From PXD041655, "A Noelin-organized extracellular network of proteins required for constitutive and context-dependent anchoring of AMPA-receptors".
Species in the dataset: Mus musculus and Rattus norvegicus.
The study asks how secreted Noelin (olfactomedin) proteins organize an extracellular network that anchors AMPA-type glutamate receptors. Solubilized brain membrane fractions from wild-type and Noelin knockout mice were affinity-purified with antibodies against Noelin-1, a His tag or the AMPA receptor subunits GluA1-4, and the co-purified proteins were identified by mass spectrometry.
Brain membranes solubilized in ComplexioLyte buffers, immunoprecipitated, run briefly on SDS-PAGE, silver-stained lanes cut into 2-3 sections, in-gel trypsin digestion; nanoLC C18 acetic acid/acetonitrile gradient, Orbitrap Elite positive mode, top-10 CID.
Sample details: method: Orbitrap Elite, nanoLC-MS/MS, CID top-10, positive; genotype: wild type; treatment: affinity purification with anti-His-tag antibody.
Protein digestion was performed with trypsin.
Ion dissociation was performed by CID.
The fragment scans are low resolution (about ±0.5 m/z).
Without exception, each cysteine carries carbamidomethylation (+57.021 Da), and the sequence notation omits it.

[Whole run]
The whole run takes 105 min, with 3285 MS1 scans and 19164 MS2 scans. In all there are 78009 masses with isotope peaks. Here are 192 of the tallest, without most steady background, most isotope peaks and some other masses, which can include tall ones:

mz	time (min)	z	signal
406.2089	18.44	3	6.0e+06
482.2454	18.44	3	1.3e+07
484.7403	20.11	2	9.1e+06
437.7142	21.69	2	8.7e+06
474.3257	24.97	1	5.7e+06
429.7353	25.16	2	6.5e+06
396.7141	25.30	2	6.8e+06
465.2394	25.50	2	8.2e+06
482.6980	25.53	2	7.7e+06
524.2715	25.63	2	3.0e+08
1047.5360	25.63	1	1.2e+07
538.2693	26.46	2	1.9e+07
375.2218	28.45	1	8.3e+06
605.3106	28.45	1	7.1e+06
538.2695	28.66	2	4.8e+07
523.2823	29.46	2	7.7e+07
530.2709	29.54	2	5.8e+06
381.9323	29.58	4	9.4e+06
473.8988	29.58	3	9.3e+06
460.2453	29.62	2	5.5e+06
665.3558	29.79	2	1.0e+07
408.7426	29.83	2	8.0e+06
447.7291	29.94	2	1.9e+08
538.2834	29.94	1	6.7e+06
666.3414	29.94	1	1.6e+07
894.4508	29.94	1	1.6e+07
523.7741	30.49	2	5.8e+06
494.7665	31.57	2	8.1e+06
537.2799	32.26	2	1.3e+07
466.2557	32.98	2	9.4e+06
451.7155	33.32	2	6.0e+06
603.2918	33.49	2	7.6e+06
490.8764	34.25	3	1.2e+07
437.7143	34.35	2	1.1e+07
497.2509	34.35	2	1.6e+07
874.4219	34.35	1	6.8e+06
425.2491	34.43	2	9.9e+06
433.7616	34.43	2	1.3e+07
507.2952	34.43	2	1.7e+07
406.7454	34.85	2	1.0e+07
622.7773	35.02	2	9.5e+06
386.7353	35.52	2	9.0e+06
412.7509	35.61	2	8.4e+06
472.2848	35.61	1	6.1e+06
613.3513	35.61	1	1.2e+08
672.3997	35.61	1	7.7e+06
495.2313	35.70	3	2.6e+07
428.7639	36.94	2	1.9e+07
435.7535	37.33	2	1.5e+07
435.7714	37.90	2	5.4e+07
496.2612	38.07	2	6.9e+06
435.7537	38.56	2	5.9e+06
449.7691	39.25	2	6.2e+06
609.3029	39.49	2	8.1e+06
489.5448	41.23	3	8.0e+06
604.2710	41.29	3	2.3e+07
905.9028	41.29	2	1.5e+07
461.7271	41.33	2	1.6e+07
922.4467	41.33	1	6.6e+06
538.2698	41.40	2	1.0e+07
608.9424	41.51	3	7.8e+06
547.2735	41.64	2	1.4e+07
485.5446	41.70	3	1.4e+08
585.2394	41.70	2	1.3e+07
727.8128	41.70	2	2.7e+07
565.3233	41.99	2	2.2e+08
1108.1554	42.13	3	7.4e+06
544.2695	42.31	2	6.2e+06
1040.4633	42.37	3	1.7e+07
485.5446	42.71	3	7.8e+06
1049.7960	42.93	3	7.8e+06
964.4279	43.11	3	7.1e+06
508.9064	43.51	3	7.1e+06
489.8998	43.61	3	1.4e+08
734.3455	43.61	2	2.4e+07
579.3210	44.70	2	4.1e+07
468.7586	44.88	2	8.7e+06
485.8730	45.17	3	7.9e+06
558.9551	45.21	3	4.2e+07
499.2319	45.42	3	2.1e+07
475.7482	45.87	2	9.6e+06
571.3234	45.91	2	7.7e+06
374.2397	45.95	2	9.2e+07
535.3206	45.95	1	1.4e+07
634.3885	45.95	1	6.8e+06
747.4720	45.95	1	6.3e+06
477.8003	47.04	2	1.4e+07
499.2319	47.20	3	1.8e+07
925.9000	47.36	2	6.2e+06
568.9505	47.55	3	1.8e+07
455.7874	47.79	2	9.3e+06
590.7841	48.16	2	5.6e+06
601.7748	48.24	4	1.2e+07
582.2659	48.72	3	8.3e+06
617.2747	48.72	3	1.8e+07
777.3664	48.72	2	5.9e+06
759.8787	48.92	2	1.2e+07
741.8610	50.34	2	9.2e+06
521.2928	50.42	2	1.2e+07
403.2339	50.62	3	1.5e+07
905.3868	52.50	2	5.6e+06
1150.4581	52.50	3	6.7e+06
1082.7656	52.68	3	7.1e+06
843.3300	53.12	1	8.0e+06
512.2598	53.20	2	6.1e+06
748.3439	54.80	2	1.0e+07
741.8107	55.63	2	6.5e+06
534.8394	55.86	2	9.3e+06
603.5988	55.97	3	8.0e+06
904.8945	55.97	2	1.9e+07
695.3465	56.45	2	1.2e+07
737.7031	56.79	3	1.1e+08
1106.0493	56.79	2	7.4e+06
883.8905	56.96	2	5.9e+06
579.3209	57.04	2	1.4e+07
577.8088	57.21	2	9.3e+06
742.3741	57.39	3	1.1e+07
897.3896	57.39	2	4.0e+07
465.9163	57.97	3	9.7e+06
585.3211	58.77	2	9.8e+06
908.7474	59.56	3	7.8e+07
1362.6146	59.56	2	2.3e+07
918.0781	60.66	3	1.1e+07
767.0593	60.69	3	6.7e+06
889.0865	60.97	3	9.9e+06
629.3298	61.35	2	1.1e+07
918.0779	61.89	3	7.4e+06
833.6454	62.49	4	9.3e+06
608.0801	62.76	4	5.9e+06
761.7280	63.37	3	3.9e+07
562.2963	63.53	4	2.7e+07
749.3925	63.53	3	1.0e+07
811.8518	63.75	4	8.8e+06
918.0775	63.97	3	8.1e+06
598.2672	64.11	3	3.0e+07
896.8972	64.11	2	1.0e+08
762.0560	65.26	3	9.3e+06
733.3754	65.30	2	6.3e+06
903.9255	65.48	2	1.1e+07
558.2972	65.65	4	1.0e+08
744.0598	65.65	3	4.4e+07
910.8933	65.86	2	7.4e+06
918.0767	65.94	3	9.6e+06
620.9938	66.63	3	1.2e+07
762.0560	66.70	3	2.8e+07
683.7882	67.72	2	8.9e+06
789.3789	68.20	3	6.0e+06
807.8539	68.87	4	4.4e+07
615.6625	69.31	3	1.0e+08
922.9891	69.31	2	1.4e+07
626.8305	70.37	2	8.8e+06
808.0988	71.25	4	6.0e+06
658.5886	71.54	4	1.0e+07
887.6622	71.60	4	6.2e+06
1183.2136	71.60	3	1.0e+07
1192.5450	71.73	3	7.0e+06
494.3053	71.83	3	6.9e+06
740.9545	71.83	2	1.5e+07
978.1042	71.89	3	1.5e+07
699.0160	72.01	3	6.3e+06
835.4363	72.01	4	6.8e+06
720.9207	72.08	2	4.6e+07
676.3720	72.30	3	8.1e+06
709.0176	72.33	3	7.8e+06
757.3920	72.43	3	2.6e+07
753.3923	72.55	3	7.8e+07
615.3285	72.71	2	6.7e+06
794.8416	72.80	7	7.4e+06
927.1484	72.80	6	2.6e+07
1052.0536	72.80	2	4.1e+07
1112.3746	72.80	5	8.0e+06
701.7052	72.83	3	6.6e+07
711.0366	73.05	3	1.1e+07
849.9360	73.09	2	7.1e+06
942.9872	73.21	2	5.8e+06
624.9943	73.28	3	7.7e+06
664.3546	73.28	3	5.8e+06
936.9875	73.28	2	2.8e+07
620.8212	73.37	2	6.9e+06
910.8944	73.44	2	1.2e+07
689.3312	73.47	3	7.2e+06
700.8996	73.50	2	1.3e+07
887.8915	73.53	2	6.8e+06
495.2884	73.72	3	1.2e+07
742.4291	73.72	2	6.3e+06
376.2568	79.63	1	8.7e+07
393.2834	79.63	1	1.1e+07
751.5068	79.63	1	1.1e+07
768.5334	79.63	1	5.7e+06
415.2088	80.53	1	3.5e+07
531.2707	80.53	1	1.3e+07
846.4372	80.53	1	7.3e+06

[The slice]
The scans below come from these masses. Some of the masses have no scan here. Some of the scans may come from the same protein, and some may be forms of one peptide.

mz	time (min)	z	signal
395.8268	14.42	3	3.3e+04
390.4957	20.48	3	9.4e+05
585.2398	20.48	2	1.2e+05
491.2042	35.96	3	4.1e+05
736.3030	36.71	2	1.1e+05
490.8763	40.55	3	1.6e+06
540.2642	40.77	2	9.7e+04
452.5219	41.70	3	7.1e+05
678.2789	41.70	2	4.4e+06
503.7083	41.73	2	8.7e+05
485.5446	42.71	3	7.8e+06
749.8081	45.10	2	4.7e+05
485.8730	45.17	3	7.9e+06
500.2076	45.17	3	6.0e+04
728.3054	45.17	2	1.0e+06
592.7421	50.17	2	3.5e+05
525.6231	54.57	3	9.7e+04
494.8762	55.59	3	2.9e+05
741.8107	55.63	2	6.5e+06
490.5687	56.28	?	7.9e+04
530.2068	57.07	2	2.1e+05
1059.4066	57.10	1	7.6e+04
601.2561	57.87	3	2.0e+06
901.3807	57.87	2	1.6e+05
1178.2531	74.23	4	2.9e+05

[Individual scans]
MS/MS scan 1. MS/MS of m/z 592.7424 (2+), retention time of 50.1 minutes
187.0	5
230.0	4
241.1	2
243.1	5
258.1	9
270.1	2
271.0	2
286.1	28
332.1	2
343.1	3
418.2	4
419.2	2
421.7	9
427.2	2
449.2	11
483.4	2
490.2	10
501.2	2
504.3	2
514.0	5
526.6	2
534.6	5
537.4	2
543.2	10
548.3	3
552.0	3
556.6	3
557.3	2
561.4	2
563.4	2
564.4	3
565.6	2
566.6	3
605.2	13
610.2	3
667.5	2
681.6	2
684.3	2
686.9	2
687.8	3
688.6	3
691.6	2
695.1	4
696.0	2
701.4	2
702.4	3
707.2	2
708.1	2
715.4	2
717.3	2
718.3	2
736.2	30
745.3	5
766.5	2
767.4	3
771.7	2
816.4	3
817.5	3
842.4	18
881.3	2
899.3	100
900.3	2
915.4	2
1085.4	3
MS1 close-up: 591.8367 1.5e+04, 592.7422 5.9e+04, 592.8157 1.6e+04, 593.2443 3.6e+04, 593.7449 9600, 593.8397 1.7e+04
Peptide call: VWYMDGYHN
Conf.: almost certain
From: Noelin (Olfm1, O88998)
Marked peaks: y2 at 270.1; y4 at 490.2; y5 at 605.2; y6 at 736.2; y7 at 899.3; y8 at 1085.4; y8^2 at 543.2; b2 at 286.1; b3 at 449.2; b7 at 915.4; y6-18 at 718.3; y7-18 at 881.3; a2 at 258.1; y7 13C at 900.3

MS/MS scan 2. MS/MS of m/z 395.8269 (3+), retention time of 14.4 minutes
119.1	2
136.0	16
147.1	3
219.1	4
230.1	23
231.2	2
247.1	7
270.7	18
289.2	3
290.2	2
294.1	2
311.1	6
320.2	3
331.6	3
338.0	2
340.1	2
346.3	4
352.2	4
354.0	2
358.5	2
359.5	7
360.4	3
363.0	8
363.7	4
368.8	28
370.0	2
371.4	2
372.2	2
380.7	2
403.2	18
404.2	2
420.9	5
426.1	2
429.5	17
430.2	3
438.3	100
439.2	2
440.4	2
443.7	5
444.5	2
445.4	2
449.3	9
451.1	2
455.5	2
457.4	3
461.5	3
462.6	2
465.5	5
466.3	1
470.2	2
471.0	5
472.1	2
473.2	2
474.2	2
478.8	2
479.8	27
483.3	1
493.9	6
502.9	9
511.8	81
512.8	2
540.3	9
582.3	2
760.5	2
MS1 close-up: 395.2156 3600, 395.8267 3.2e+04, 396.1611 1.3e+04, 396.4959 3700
Peptide call: YM[+15.9949]DGYHNNR
Conf.: almost certain
From: Noelin (Olfm1, O88998)
Marked peaks: y2 at 289.2; y3 at 403.2; y4 at 540.3; y4^2 at 270.7; y5^2 at 352.2; y7^2 at 438.3; y8^2 at 511.8; b2 at 311.1; b3 at 426.1; b7^2 at 449.3; y7-18^2 at 429.5; y8-18^2 at 502.9; immonium Y at 136.0; y3 13C at 404.2

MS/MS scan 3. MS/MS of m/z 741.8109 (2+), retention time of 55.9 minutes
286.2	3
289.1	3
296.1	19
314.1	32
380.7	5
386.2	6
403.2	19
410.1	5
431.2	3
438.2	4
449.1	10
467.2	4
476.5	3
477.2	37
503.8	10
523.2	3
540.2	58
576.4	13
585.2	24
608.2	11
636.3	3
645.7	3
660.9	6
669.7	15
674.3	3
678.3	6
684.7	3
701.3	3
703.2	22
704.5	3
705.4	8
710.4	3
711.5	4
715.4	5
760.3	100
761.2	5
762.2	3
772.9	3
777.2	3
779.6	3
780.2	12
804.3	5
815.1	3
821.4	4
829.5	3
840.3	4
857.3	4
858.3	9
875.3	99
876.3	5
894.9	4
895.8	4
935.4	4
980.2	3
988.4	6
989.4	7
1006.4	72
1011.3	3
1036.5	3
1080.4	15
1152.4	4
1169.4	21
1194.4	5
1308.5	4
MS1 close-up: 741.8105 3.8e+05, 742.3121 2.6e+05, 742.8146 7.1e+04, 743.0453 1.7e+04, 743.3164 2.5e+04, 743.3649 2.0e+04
Relative to scan 2, the neutral mass is about 297.15 Da heavier. The peaks in common include scan 2's y2, y3, y4 and y7^2. Moved by the same mass: scan 2's b2 to 608.2 (b4 here).
Peptide call: [+27.9949]-VWYMDGYHNNR
Conf.: highly likely
From: Noelin (Olfm1, O88998)
Marked peaks: y2 at 289.1; y3 at 403.2; y4 at 540.2; y5 at 703.2; y6 at 760.3; y6^2 at 380.7; y7 at 875.3; y7^2 at 438.2; y8 at 1006.4; y8^2 at 503.8; y9 at 1169.4; y9^2 at 585.2; y10^2 at 678.3; b2 at 314.1; b3 at 477.2; b4 at 608.2; b6 at 780.2; b8 at 1080.4; b9 at 1194.4; b10 at 1308.5; y4-17 at 523.2; y7-18 at 857.3; y7-17 at 858.3; y8-18 at 988.4; y8-17 at 989.4; y9-17 at 1152.4; y9-18^2 at 576.4; b2-18 at 296.1; a2 at 286.2; a3 at 449.1; y10-18^2 or y10-17^2 at 669.7; y6 13C at 761.2; y7 13C at 876.3

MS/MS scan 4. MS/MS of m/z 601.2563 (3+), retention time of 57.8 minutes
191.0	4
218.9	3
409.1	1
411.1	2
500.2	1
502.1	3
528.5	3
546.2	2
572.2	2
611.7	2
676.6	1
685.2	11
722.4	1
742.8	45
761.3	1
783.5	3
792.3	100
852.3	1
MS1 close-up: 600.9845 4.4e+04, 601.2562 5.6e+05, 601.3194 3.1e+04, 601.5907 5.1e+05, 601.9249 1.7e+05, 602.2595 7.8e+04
Peptide call: SMVDFMNTDNFTSHR
Conf.: almost certain
From: Noelin (Olfm1, O88998)
Marked peaks: y4 at 500.2; y6 at 761.3; y9^2 at 546.2; y10^2 at 611.7; y11^2 at 685.2; y12^2 at 742.8; y13^2 at 792.3; y13^3 at 528.5; b2 at 218.9; y13-18^2 at 783.5; a2 at 191.0

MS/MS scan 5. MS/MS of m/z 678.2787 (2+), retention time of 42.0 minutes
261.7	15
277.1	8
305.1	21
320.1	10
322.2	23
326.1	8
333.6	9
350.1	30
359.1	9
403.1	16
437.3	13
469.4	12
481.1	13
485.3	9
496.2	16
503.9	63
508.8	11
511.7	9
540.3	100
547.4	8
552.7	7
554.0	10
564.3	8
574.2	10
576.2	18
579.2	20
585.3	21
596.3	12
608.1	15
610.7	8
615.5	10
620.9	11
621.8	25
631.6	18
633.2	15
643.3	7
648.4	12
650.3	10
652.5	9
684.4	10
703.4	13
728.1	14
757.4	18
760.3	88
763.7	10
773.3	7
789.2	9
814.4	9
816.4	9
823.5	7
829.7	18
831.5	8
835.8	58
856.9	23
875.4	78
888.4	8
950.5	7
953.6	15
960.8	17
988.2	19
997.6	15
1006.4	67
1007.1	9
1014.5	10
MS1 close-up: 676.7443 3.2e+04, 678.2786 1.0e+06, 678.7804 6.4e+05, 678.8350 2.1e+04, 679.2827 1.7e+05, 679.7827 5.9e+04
Against scan 3, the neutral mass is about 127.06 Da lighter. Recurring here: scan 3's y3, y4, y5, y6, y7, y8, y8^2 and y9^2. Moved by the same mass: that scan's b3 to 350.1 (b2 here), b4 to 481.1 (b3 here).
Peptide call: WYMDGYHNNR
Conf.: almost certain
From: Noelin (Olfm1, O88998)
Marked peaks: y3 at 403.1; y4 at 540.3; y5 at 703.4; y6 at 760.3; y7 at 875.4; y8 at 1006.4; y8^2 at 503.9; y9^2 at 585.3; b2 at 350.1; b3 at 481.1; b4 at 596.3; b6 at 816.4; a2 at 322.2

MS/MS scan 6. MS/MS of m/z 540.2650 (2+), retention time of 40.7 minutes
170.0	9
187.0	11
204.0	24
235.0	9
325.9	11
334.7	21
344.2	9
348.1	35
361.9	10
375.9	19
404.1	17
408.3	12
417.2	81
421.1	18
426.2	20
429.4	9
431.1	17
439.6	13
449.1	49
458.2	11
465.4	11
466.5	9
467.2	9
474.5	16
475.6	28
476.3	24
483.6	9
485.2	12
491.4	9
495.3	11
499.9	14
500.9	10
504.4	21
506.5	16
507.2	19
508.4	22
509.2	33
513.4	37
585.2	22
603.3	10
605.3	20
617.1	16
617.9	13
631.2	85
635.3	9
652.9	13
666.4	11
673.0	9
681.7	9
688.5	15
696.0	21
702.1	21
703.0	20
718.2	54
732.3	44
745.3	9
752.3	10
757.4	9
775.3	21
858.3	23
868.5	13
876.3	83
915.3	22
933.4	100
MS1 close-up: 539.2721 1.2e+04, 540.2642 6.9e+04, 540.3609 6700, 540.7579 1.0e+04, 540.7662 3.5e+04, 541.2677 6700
Peptide call: LPHPWSGTGQ
Conf.: almost certain
From: Noelin (Olfm1, O88998)
Marked peaks: y2 at 204.0; y5 at 449.1; y6 at 635.3; y7 at 732.3; y9^2 at 483.6; b3 at 348.1; b5 at 631.2; b6 at 718.2; b7 at 775.3; b8 at 876.3; b9 at 933.4; y5-18 at 431.1; b8-18 at 858.3; b9-18 at 915.3; a4 at 417.2

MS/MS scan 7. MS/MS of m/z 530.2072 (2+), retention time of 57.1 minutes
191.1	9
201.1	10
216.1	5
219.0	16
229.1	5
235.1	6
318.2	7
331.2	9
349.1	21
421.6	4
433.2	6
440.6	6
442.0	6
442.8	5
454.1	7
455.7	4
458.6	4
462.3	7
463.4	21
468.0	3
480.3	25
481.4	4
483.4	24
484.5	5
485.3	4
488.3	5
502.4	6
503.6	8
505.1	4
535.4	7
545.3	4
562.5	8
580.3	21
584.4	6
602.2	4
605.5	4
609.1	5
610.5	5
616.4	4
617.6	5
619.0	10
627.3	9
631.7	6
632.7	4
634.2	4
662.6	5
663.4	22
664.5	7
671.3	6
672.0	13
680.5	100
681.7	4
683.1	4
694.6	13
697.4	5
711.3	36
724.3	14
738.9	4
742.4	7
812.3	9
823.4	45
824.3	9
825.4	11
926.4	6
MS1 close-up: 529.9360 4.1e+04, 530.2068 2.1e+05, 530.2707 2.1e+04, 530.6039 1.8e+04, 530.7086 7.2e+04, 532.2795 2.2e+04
Peptide call: SMVDFMNTD
Conf.: almost certain
From: Noelin (Olfm1, O88998)
Marked peaks: y2 at 235.1; y3 at 349.1; y4 at 480.3; y5 at 627.3; y6 at 742.4; b2 at 219.0; b3 at 318.2; b4 at 433.2; b5 at 580.3; b6 at 711.3; b7 at 825.4; b8 at 926.4; y3-18 at 331.2; y4-18 at 462.3; y6-18 at 724.3; y7-18 at 823.4; b2-18 at 201.1; a2 at 191.1; y4 13C at 481.4; y7-18 13C at 824.3

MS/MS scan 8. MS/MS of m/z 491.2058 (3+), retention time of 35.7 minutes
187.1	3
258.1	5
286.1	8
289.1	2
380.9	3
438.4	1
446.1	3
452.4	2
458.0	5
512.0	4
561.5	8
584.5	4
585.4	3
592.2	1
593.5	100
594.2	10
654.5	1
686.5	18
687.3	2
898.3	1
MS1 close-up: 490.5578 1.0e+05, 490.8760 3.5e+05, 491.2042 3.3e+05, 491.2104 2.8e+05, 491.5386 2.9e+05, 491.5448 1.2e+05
Peptide call: VWYM[+15.9949]DGYHN[+0.9840]NR
Conf.: highly likely
From: Noelin (Olfm1, O88998)
Marked peaks: y2 at 289.1; y9^2 at 593.5; y10^2 at 686.5; b2 at 286.1; a2 at 258.1

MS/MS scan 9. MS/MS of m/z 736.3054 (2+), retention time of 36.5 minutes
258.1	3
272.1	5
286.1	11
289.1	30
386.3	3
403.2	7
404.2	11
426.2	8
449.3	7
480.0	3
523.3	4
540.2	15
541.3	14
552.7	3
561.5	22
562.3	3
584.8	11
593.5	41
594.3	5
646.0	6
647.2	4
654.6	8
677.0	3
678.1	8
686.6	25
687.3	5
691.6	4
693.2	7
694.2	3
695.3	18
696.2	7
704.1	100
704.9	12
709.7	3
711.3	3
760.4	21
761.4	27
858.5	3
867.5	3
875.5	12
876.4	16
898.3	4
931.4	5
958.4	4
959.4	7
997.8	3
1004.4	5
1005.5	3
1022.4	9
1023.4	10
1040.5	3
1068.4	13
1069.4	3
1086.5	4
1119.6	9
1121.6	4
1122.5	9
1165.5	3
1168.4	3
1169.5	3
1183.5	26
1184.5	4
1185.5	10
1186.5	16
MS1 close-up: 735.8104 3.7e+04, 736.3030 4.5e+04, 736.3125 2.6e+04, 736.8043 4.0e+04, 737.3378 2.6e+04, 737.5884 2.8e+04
The same neutral mass as scan 8, in a different charge state. Shared peaks include that scan's b2, y2 and y9^2.
Peptide call: VWYM[+15.9949]DGYHN[+0.9840]NR
Conf.: almost certain
From: Noelin (Olfm1, O88998)
Marked peaks: y2 at 289.1; y3 at 404.2; y4 at 541.3; y5 at 704.1; y6 at 761.4; y7 at 876.4; y8 at 1023.4; y9 at 1186.5; y9^2 at 593.5; b2 at 286.1; b3 at 449.3; b5 at 711.3; b7 at 931.4; b8 at 1068.4; b9 at 1183.5; y2-17 at 272.1; y3-18 at 386.3; y4-18 at 523.3; y9-18 at 1168.4; y9-18^2 at 584.8; b9-18 at 1165.5; a2 at 258.1; b8 13C at 1069.4; b9 13C at 1184.5

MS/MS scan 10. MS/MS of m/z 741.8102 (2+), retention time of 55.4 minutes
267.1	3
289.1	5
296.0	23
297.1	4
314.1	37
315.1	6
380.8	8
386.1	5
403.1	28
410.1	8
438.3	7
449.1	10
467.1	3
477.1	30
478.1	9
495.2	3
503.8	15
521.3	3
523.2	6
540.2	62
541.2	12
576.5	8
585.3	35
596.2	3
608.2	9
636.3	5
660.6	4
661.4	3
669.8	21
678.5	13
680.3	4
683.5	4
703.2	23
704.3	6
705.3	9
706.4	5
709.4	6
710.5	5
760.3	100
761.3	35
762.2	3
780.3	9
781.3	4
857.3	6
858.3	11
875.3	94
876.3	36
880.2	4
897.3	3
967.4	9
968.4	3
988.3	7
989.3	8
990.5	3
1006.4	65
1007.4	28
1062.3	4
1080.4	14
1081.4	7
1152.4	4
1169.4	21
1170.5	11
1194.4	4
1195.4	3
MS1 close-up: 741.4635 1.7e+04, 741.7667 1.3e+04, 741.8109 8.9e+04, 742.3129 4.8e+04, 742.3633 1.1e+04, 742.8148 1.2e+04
The same precursor as scan 3. Shared peaks include scan 3's y6^2, y7, y7^2, y8, y8^2, y9, y9^2 and y10^2.
Peptide call: [+27.9949]-VWYMDGYHNNR
Conf.: highly likely
From: Noelin (Olfm1, O88998)
Marked peaks: y2 at 289.1; y3 at 403.1; y4 at 540.2; y5 at 703.2; y6 at 760.3; y6^2 at 380.8; y7 at 875.3; y7^2 at 438.3; y8 at 1006.4; y8^2 at 503.8; y9 at 1169.4; y9^2 at 585.3; y10^2 at 678.5; b2 at 314.1; b3 at 477.1; b4 at 608.2; b6 at 780.3; b8 at 1080.4; b9 at 1194.4; y3-17 at 386.1; y4-17 at 523.2; y7-18 at 857.3; y7-17 at 858.3; y8-18 at 988.3; y8-17 at 989.3; y9-17 at 1152.4; b2-18 at 296.0; b5-18 at 705.3; a3 at 449.1; b3 13C at 478.1; y4 13C at 541.2; y5 13C at 704.3; b5-18 13C at 706.4; y6 13C at 761.3; b6 13C at 781.3; y7 13C at 876.3; y8-17 13C at 990.5; y8 13C at 1007.4; b8 13C at 1081.4; y9 13C at 1170.5; b9 13C at 1195.4

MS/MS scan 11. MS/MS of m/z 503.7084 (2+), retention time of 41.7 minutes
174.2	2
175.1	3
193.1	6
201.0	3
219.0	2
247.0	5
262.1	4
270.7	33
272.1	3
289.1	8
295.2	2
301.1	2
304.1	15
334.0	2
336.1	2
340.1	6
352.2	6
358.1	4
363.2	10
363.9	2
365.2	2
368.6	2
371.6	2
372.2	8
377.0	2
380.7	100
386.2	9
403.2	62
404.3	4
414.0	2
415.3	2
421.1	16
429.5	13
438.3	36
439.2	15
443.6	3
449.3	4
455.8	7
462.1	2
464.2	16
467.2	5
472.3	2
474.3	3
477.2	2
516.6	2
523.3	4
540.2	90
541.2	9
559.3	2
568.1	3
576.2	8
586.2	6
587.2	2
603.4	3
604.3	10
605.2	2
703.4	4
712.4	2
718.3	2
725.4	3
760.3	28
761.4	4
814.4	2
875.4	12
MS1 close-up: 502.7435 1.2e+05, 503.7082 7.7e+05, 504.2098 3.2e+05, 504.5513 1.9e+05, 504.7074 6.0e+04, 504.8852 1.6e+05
Relative to scan 5, this peptide measures about 349.14 Da lighter. The two peak together, so the shorter may have broken off the longer in the ion source. Shared peaks include scan 5's y3, y4, y5, y6 and y7. Shifted by that mass: scan 5's b4 to 247.0 (b2 here), b6 to 467.2 (b4 here).
Peptide call: MDGYHNNR
Conf.: almost certain
From: Noelin (Olfm1, O88998)
Marked peaks: y1 at 175.1; y2 at 289.1; y3 at 403.2; y4 at 540.2; y4^2 at 270.7; y5 at 703.4; y5^2 at 352.2; y6 at 760.3; y6^2 at 380.7; y7 at 875.4; y7^2 at 438.3; b2 at 247.0; b3 at 304.1; b4 at 467.2; b5 at 604.3; y2-17 at 272.1; y3-17 at 386.2; b5-18 at 586.2; a2 at 219.0; a5 at 576.2; y3 13C at 404.3; y4 13C at 541.2; b5-18 13C at 587.2; b5 13C at 605.2; y6 13C at 761.4

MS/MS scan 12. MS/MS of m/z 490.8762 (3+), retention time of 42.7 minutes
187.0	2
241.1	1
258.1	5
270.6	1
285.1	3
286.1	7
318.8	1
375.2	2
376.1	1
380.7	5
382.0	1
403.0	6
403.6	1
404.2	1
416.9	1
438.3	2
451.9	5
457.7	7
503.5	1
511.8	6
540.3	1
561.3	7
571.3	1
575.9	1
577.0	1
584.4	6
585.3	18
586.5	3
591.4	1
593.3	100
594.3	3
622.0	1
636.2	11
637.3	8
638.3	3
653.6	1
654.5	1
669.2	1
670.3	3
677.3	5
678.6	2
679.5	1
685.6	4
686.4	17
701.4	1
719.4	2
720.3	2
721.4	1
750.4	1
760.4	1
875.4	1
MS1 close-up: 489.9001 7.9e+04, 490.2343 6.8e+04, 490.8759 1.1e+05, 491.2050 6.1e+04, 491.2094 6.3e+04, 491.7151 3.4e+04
Compared with scan 8, this peptide measures about 0.99 Da lighter. The peaks in common include that scan's b2, y9^2 and y10^2.
Peptide call: VWYM[+15.9949]DGYHNNR
Conf.: almost certain
From: Noelin (Olfm1, O88998)
Marked peaks: y3 at 403.0; y6^2 at 380.7; y8^2 at 511.8; y9^2 at 593.3; y10^2 at 686.4; b2 at 286.1; y9-18^2 at 584.4; y10-18^2 at 677.3; a2 at 258.1

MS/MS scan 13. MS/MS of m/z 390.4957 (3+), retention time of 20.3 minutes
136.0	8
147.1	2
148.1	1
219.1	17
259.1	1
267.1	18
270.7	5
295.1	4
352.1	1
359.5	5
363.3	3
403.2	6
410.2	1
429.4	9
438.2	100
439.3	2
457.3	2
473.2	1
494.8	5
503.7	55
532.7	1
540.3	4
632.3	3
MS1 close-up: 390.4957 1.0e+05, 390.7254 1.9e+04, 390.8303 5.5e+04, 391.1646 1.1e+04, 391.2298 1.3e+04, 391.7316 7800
Against scan 2, this peptide measures about 15.99 Da lighter. Recurring here: that scan's y3, y4, y4^2 and y7^2. Shifted by that mass, divided by the ion's charge: scan 2's b2 to 295.1, y8^2 to 503.7.
Peptide call: YMDGYHNNR
Conf.: almost certain
From: Noelin (Olfm1, O88998)
Marked peaks: y3 at 403.2; y4 at 540.3; y4^2 at 270.7; y7^2 at 438.2; y8^2 at 503.7; b2 at 295.1; y7-18^2 at 429.4; y8-18^2 at 494.8; a2 at 267.1; immonium Y at 136.0

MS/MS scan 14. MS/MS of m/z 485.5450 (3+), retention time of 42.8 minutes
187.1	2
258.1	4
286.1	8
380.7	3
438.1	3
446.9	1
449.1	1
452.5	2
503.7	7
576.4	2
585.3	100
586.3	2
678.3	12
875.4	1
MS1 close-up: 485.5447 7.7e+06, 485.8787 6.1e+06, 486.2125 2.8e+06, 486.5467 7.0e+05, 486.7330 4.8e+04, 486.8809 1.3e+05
Relative to scan 12, this peptide measures about 15.99 Da lighter. Shared peaks include scan 12's b2 and y6^2. Moved by the same mass, divided by the ion's charge: that scan's y8^2 to 503.7, y9^2 to 585.3, y10^2 to 678.3.
Peptide call: VWYMDGYHNNR
Conf.: almost certain
From: Noelin (Olfm1, O88998)
Marked peaks: y6^2 at 380.7; y7 at 875.4; y7^2 at 438.1; y8^2 at 503.7; y9^2 at 585.3; y10^2 at 678.3; b2 at 286.1; b3 at 449.1; y9-18^2 at 576.4; a2 at 258.1

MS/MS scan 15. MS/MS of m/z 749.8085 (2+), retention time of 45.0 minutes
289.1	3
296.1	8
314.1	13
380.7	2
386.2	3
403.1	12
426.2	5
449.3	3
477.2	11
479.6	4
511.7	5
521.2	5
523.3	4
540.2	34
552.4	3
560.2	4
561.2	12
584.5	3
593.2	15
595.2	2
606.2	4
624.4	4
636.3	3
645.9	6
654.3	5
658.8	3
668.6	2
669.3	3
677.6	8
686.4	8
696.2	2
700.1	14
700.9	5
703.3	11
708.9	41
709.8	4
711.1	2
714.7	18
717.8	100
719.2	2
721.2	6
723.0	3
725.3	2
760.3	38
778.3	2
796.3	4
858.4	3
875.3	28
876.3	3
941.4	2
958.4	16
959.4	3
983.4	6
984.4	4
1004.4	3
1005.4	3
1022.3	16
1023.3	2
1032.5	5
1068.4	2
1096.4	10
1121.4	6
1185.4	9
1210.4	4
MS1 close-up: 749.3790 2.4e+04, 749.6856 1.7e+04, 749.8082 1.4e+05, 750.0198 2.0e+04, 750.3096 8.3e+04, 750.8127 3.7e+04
Compared with scan 3, this peptide measures about 16.00 Da heavier. Shared peaks include that scan's b3, y2, y3, y4, y5, y6, y6^2 and y7. Moved by the same mass, divided by the ion's charge: that scan's b6 to 796.3, b8 to 1096.4, b9 to 1210.4, y8 to 1022.3, y8^2 to 511.7.
Peptide call: [+27.9949]-VWYM[+15.9949]DGYHNNR
Conf.: highly likely
From: Noelin (Olfm1, O88998)
Marked peaks: y2 at 289.1; y3 at 403.1; y4 at 540.2; y5 at 703.3; y6 at 760.3; y6^2 at 380.7; y7 at 875.3; y8 at 1022.3; y8^2 at 511.7; y9 at 1185.4; y9^2 at 593.2; y10^2 at 686.4; b2 at 314.1; b3 at 477.2; b6 at 796.3; b8 at 1096.4; b9 at 1210.4; y3-17 at 386.2; y4-17 at 523.3; y8-18 at 1004.4; b2-18 at 296.1; b4-18 at 606.2; b5-18 at 721.2; b6-18 at 778.3; b7-18 at 941.4; a3 at 449.3; y7 13C at 876.3; y8 13C at 1023.3

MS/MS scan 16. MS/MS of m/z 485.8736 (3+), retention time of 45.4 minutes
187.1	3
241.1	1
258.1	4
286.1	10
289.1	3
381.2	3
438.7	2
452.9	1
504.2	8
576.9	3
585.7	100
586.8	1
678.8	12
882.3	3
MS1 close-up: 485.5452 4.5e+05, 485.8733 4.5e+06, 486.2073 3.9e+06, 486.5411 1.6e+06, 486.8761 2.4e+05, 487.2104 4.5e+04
Against scan 14, the neutral mass is about 0.99 Da heavier. Shared peaks include scan 14's b2, y6^2, y8^2 and y9^2.
Peptide call: VWYMDGYHN[+0.9840]NR
Conf.: highly likely
Also possible: VWYMDGYHNN[+0.9840]R - less likely
Too few site-determining ions to place the modification firmly.
From: Noelin (Olfm1, O88998)
Marked peaks, assuming the first: y2 at 289.1; y6^2 at 381.2; y7^2 at 438.7; y8^2 at 504.2; y9^2 at 585.7; y10^2 at 678.8; b2 at 286.1; y9-18^2 at 576.9; a2 at 258.1

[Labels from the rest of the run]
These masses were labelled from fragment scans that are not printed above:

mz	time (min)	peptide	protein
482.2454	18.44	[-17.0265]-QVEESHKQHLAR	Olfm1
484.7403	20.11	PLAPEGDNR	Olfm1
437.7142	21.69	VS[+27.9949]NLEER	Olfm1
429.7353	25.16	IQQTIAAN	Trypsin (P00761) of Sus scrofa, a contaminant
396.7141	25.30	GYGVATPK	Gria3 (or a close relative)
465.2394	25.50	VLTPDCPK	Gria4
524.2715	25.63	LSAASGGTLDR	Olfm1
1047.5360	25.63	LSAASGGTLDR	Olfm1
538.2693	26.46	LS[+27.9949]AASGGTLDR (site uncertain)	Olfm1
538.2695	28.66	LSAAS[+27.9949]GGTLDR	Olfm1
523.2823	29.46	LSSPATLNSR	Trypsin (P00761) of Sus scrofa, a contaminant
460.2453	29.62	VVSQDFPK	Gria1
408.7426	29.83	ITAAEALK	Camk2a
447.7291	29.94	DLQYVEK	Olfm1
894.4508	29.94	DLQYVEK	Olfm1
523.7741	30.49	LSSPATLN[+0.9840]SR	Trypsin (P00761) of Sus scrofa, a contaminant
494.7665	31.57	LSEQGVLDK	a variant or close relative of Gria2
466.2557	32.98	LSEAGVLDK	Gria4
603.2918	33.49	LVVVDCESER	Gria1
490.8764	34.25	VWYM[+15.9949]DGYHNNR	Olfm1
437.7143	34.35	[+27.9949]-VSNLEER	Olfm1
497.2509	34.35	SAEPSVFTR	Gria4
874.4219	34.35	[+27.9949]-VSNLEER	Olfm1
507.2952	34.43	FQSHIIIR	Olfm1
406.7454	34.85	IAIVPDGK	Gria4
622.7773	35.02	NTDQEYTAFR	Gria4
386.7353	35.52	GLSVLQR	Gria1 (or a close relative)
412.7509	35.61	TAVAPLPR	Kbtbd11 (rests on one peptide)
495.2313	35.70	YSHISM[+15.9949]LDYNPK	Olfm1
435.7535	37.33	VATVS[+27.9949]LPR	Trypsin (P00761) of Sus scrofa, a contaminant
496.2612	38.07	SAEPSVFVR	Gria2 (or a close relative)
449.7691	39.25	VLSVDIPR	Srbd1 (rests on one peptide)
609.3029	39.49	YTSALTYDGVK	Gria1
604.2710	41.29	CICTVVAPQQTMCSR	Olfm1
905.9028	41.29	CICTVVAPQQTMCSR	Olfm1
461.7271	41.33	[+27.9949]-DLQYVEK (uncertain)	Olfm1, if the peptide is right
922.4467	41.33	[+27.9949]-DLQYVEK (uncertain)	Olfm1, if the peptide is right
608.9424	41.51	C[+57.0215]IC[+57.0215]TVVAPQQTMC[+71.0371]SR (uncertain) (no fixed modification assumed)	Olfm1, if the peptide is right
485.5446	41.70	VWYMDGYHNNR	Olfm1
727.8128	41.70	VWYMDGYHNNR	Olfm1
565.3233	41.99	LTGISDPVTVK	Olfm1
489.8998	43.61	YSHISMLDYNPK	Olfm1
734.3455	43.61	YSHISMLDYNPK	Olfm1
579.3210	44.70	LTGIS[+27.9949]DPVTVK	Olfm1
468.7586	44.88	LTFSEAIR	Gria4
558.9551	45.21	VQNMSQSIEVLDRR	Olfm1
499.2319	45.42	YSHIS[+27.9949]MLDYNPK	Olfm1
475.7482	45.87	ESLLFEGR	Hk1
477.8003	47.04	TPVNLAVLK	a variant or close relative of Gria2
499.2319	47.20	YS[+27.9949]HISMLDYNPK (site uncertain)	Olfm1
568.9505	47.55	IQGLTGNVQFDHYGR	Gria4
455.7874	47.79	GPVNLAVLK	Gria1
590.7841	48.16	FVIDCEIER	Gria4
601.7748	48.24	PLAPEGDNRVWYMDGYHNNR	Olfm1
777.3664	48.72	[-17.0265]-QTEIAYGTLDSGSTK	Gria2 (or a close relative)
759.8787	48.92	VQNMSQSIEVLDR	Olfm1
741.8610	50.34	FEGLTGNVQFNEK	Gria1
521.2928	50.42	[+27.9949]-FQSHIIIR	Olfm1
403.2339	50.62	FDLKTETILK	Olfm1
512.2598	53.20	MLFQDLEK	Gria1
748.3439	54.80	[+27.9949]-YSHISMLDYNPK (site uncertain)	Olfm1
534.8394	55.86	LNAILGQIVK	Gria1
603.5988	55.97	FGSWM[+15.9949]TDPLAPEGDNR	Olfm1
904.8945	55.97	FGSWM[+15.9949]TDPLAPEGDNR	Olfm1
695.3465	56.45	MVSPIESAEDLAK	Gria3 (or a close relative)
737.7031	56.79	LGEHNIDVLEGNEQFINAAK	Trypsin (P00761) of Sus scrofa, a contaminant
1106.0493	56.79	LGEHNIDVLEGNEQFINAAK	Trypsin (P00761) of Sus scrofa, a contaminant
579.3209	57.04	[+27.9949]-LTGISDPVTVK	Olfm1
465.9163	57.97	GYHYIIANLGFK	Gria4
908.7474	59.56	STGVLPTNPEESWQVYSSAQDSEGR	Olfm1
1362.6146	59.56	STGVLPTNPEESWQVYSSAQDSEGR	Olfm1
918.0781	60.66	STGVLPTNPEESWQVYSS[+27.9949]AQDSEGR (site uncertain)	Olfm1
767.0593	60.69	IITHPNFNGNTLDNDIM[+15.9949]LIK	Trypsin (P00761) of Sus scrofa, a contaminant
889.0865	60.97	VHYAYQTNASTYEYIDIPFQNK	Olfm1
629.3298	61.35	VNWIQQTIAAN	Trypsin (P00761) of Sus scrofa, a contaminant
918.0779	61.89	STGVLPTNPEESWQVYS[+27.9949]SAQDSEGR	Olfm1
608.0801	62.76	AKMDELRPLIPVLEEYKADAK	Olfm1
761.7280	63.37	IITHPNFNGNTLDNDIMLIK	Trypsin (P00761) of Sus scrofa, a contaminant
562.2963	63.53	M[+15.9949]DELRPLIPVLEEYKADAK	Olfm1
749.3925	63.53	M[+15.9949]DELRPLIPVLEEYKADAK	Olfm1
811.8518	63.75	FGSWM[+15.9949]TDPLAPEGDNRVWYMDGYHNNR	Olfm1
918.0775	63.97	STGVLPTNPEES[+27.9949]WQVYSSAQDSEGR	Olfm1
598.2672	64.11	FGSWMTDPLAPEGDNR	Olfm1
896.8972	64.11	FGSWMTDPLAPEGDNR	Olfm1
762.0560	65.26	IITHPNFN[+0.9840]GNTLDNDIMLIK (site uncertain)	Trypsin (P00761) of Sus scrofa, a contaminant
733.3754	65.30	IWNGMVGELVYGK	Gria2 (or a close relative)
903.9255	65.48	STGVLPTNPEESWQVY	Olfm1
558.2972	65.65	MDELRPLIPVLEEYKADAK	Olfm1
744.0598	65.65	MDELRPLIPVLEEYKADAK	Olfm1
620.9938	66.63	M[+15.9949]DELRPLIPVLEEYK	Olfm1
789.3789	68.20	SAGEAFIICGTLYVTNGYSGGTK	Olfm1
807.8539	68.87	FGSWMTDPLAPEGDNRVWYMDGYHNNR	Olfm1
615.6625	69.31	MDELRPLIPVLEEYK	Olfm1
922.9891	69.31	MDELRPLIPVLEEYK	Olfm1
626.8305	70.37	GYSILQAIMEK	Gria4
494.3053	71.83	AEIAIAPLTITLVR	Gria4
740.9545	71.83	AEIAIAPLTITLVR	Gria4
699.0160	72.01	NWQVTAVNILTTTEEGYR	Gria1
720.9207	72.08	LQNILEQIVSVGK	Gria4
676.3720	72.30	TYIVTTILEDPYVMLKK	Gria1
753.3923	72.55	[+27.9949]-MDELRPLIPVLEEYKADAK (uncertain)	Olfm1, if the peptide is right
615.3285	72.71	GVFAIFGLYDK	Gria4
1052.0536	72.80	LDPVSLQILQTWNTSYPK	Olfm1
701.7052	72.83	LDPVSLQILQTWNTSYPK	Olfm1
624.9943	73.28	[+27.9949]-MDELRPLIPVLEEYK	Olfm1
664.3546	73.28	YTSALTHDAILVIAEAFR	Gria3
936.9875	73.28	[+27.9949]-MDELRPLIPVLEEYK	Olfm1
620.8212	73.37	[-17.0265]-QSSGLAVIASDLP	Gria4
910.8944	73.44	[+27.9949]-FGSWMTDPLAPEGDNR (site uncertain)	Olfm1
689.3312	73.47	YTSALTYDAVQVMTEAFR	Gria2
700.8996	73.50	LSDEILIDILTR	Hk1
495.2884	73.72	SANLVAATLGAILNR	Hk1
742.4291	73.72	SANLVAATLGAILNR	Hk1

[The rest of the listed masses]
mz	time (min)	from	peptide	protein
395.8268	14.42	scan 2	YM[+15.9949]DGYHNNR	Olfm1
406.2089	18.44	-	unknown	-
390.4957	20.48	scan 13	YMDGYHNNR	Olfm1
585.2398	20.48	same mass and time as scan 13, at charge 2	YMDGYHNNR	Olfm1
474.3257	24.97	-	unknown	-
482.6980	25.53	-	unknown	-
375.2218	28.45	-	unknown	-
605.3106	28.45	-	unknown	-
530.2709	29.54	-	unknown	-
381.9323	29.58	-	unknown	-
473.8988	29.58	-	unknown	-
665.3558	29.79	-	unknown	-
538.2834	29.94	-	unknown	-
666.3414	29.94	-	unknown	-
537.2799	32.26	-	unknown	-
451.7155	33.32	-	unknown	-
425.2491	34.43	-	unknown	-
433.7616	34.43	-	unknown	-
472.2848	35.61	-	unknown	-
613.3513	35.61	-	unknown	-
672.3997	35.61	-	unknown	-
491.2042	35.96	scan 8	VWYM[+15.9949]DGYHN[+0.9840]NR	Olfm1
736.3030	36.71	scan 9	VWYM[+15.9949]DGYHN[+0.9840]NR	Olfm1
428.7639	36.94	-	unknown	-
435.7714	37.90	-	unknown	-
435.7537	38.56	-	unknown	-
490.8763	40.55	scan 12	VWYM[+15.9949]DGYHNNR	Olfm1
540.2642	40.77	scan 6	LPHPWSGTGQ	Olfm1
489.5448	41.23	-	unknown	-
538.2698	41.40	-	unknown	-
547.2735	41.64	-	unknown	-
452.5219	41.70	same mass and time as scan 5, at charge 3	WYMDGYHNNR	Olfm1
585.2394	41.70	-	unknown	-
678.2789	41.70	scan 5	WYMDGYHNNR	Olfm1
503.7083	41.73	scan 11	MDGYHNNR	Olfm1
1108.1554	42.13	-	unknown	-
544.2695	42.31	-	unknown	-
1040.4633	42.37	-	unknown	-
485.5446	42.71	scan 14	VWYMDGYHNNR	Olfm1
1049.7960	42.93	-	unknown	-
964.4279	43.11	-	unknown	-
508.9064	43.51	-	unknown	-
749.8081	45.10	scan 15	[+27.9949]-VWYM[+15.9949]DGYHNNR	Olfm1
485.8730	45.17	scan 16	VWYMDGYHN[+0.9840]NR (site uncertain)	Olfm1
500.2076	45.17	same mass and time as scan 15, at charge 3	[+27.9949]-VWYM[+15.9949]DGYHNNR	Olfm1
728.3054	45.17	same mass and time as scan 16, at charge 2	VWYMDGYHN[+0.9840]NR (site uncertain)	Olfm1
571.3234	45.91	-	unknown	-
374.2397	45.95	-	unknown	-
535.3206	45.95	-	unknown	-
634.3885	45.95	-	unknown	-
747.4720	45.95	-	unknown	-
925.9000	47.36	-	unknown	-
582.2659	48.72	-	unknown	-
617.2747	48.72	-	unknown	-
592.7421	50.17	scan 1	VWYMDGYHN	Olfm1
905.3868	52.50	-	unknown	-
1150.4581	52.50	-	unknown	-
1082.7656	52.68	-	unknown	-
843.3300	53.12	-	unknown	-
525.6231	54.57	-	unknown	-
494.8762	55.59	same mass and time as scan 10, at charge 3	[+27.9949]-VWYMDGYHNNR	Olfm1
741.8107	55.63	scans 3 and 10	[+27.9949]-VWYMDGYHNNR	Olfm1
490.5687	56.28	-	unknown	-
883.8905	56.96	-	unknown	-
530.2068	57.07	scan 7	SMVDFMNTD	Olfm1
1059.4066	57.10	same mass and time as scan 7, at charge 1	SMVDFMNTD	Olfm1
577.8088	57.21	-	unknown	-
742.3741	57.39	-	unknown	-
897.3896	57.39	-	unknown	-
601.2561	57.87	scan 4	SMVDFMNTDNFTSHR	Olfm1
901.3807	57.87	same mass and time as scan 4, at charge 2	SMVDFMNTDNFTSHR	Olfm1
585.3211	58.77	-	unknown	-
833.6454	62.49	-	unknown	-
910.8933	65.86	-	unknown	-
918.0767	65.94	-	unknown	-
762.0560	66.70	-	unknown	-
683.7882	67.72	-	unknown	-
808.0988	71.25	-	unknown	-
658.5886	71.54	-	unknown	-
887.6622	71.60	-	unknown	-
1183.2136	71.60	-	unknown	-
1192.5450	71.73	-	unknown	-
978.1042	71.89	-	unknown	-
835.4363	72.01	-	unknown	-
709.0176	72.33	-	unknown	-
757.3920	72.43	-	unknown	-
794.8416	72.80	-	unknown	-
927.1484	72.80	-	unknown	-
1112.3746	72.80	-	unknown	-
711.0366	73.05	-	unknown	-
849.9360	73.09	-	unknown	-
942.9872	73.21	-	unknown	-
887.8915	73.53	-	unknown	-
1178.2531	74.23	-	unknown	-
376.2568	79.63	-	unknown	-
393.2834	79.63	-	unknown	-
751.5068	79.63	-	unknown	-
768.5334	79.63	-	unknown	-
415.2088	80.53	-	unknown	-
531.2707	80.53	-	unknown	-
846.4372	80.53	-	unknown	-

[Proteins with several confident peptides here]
- Scans 1, 2, 3, 4, 5, 6, 7, 8, 9, 10, 11, 12, 13, 14, 15 and 16: 8 peptides of Noelin (Olfm1, O88998). These scans cover residues 262-272 and 279-303 of its 485 residues.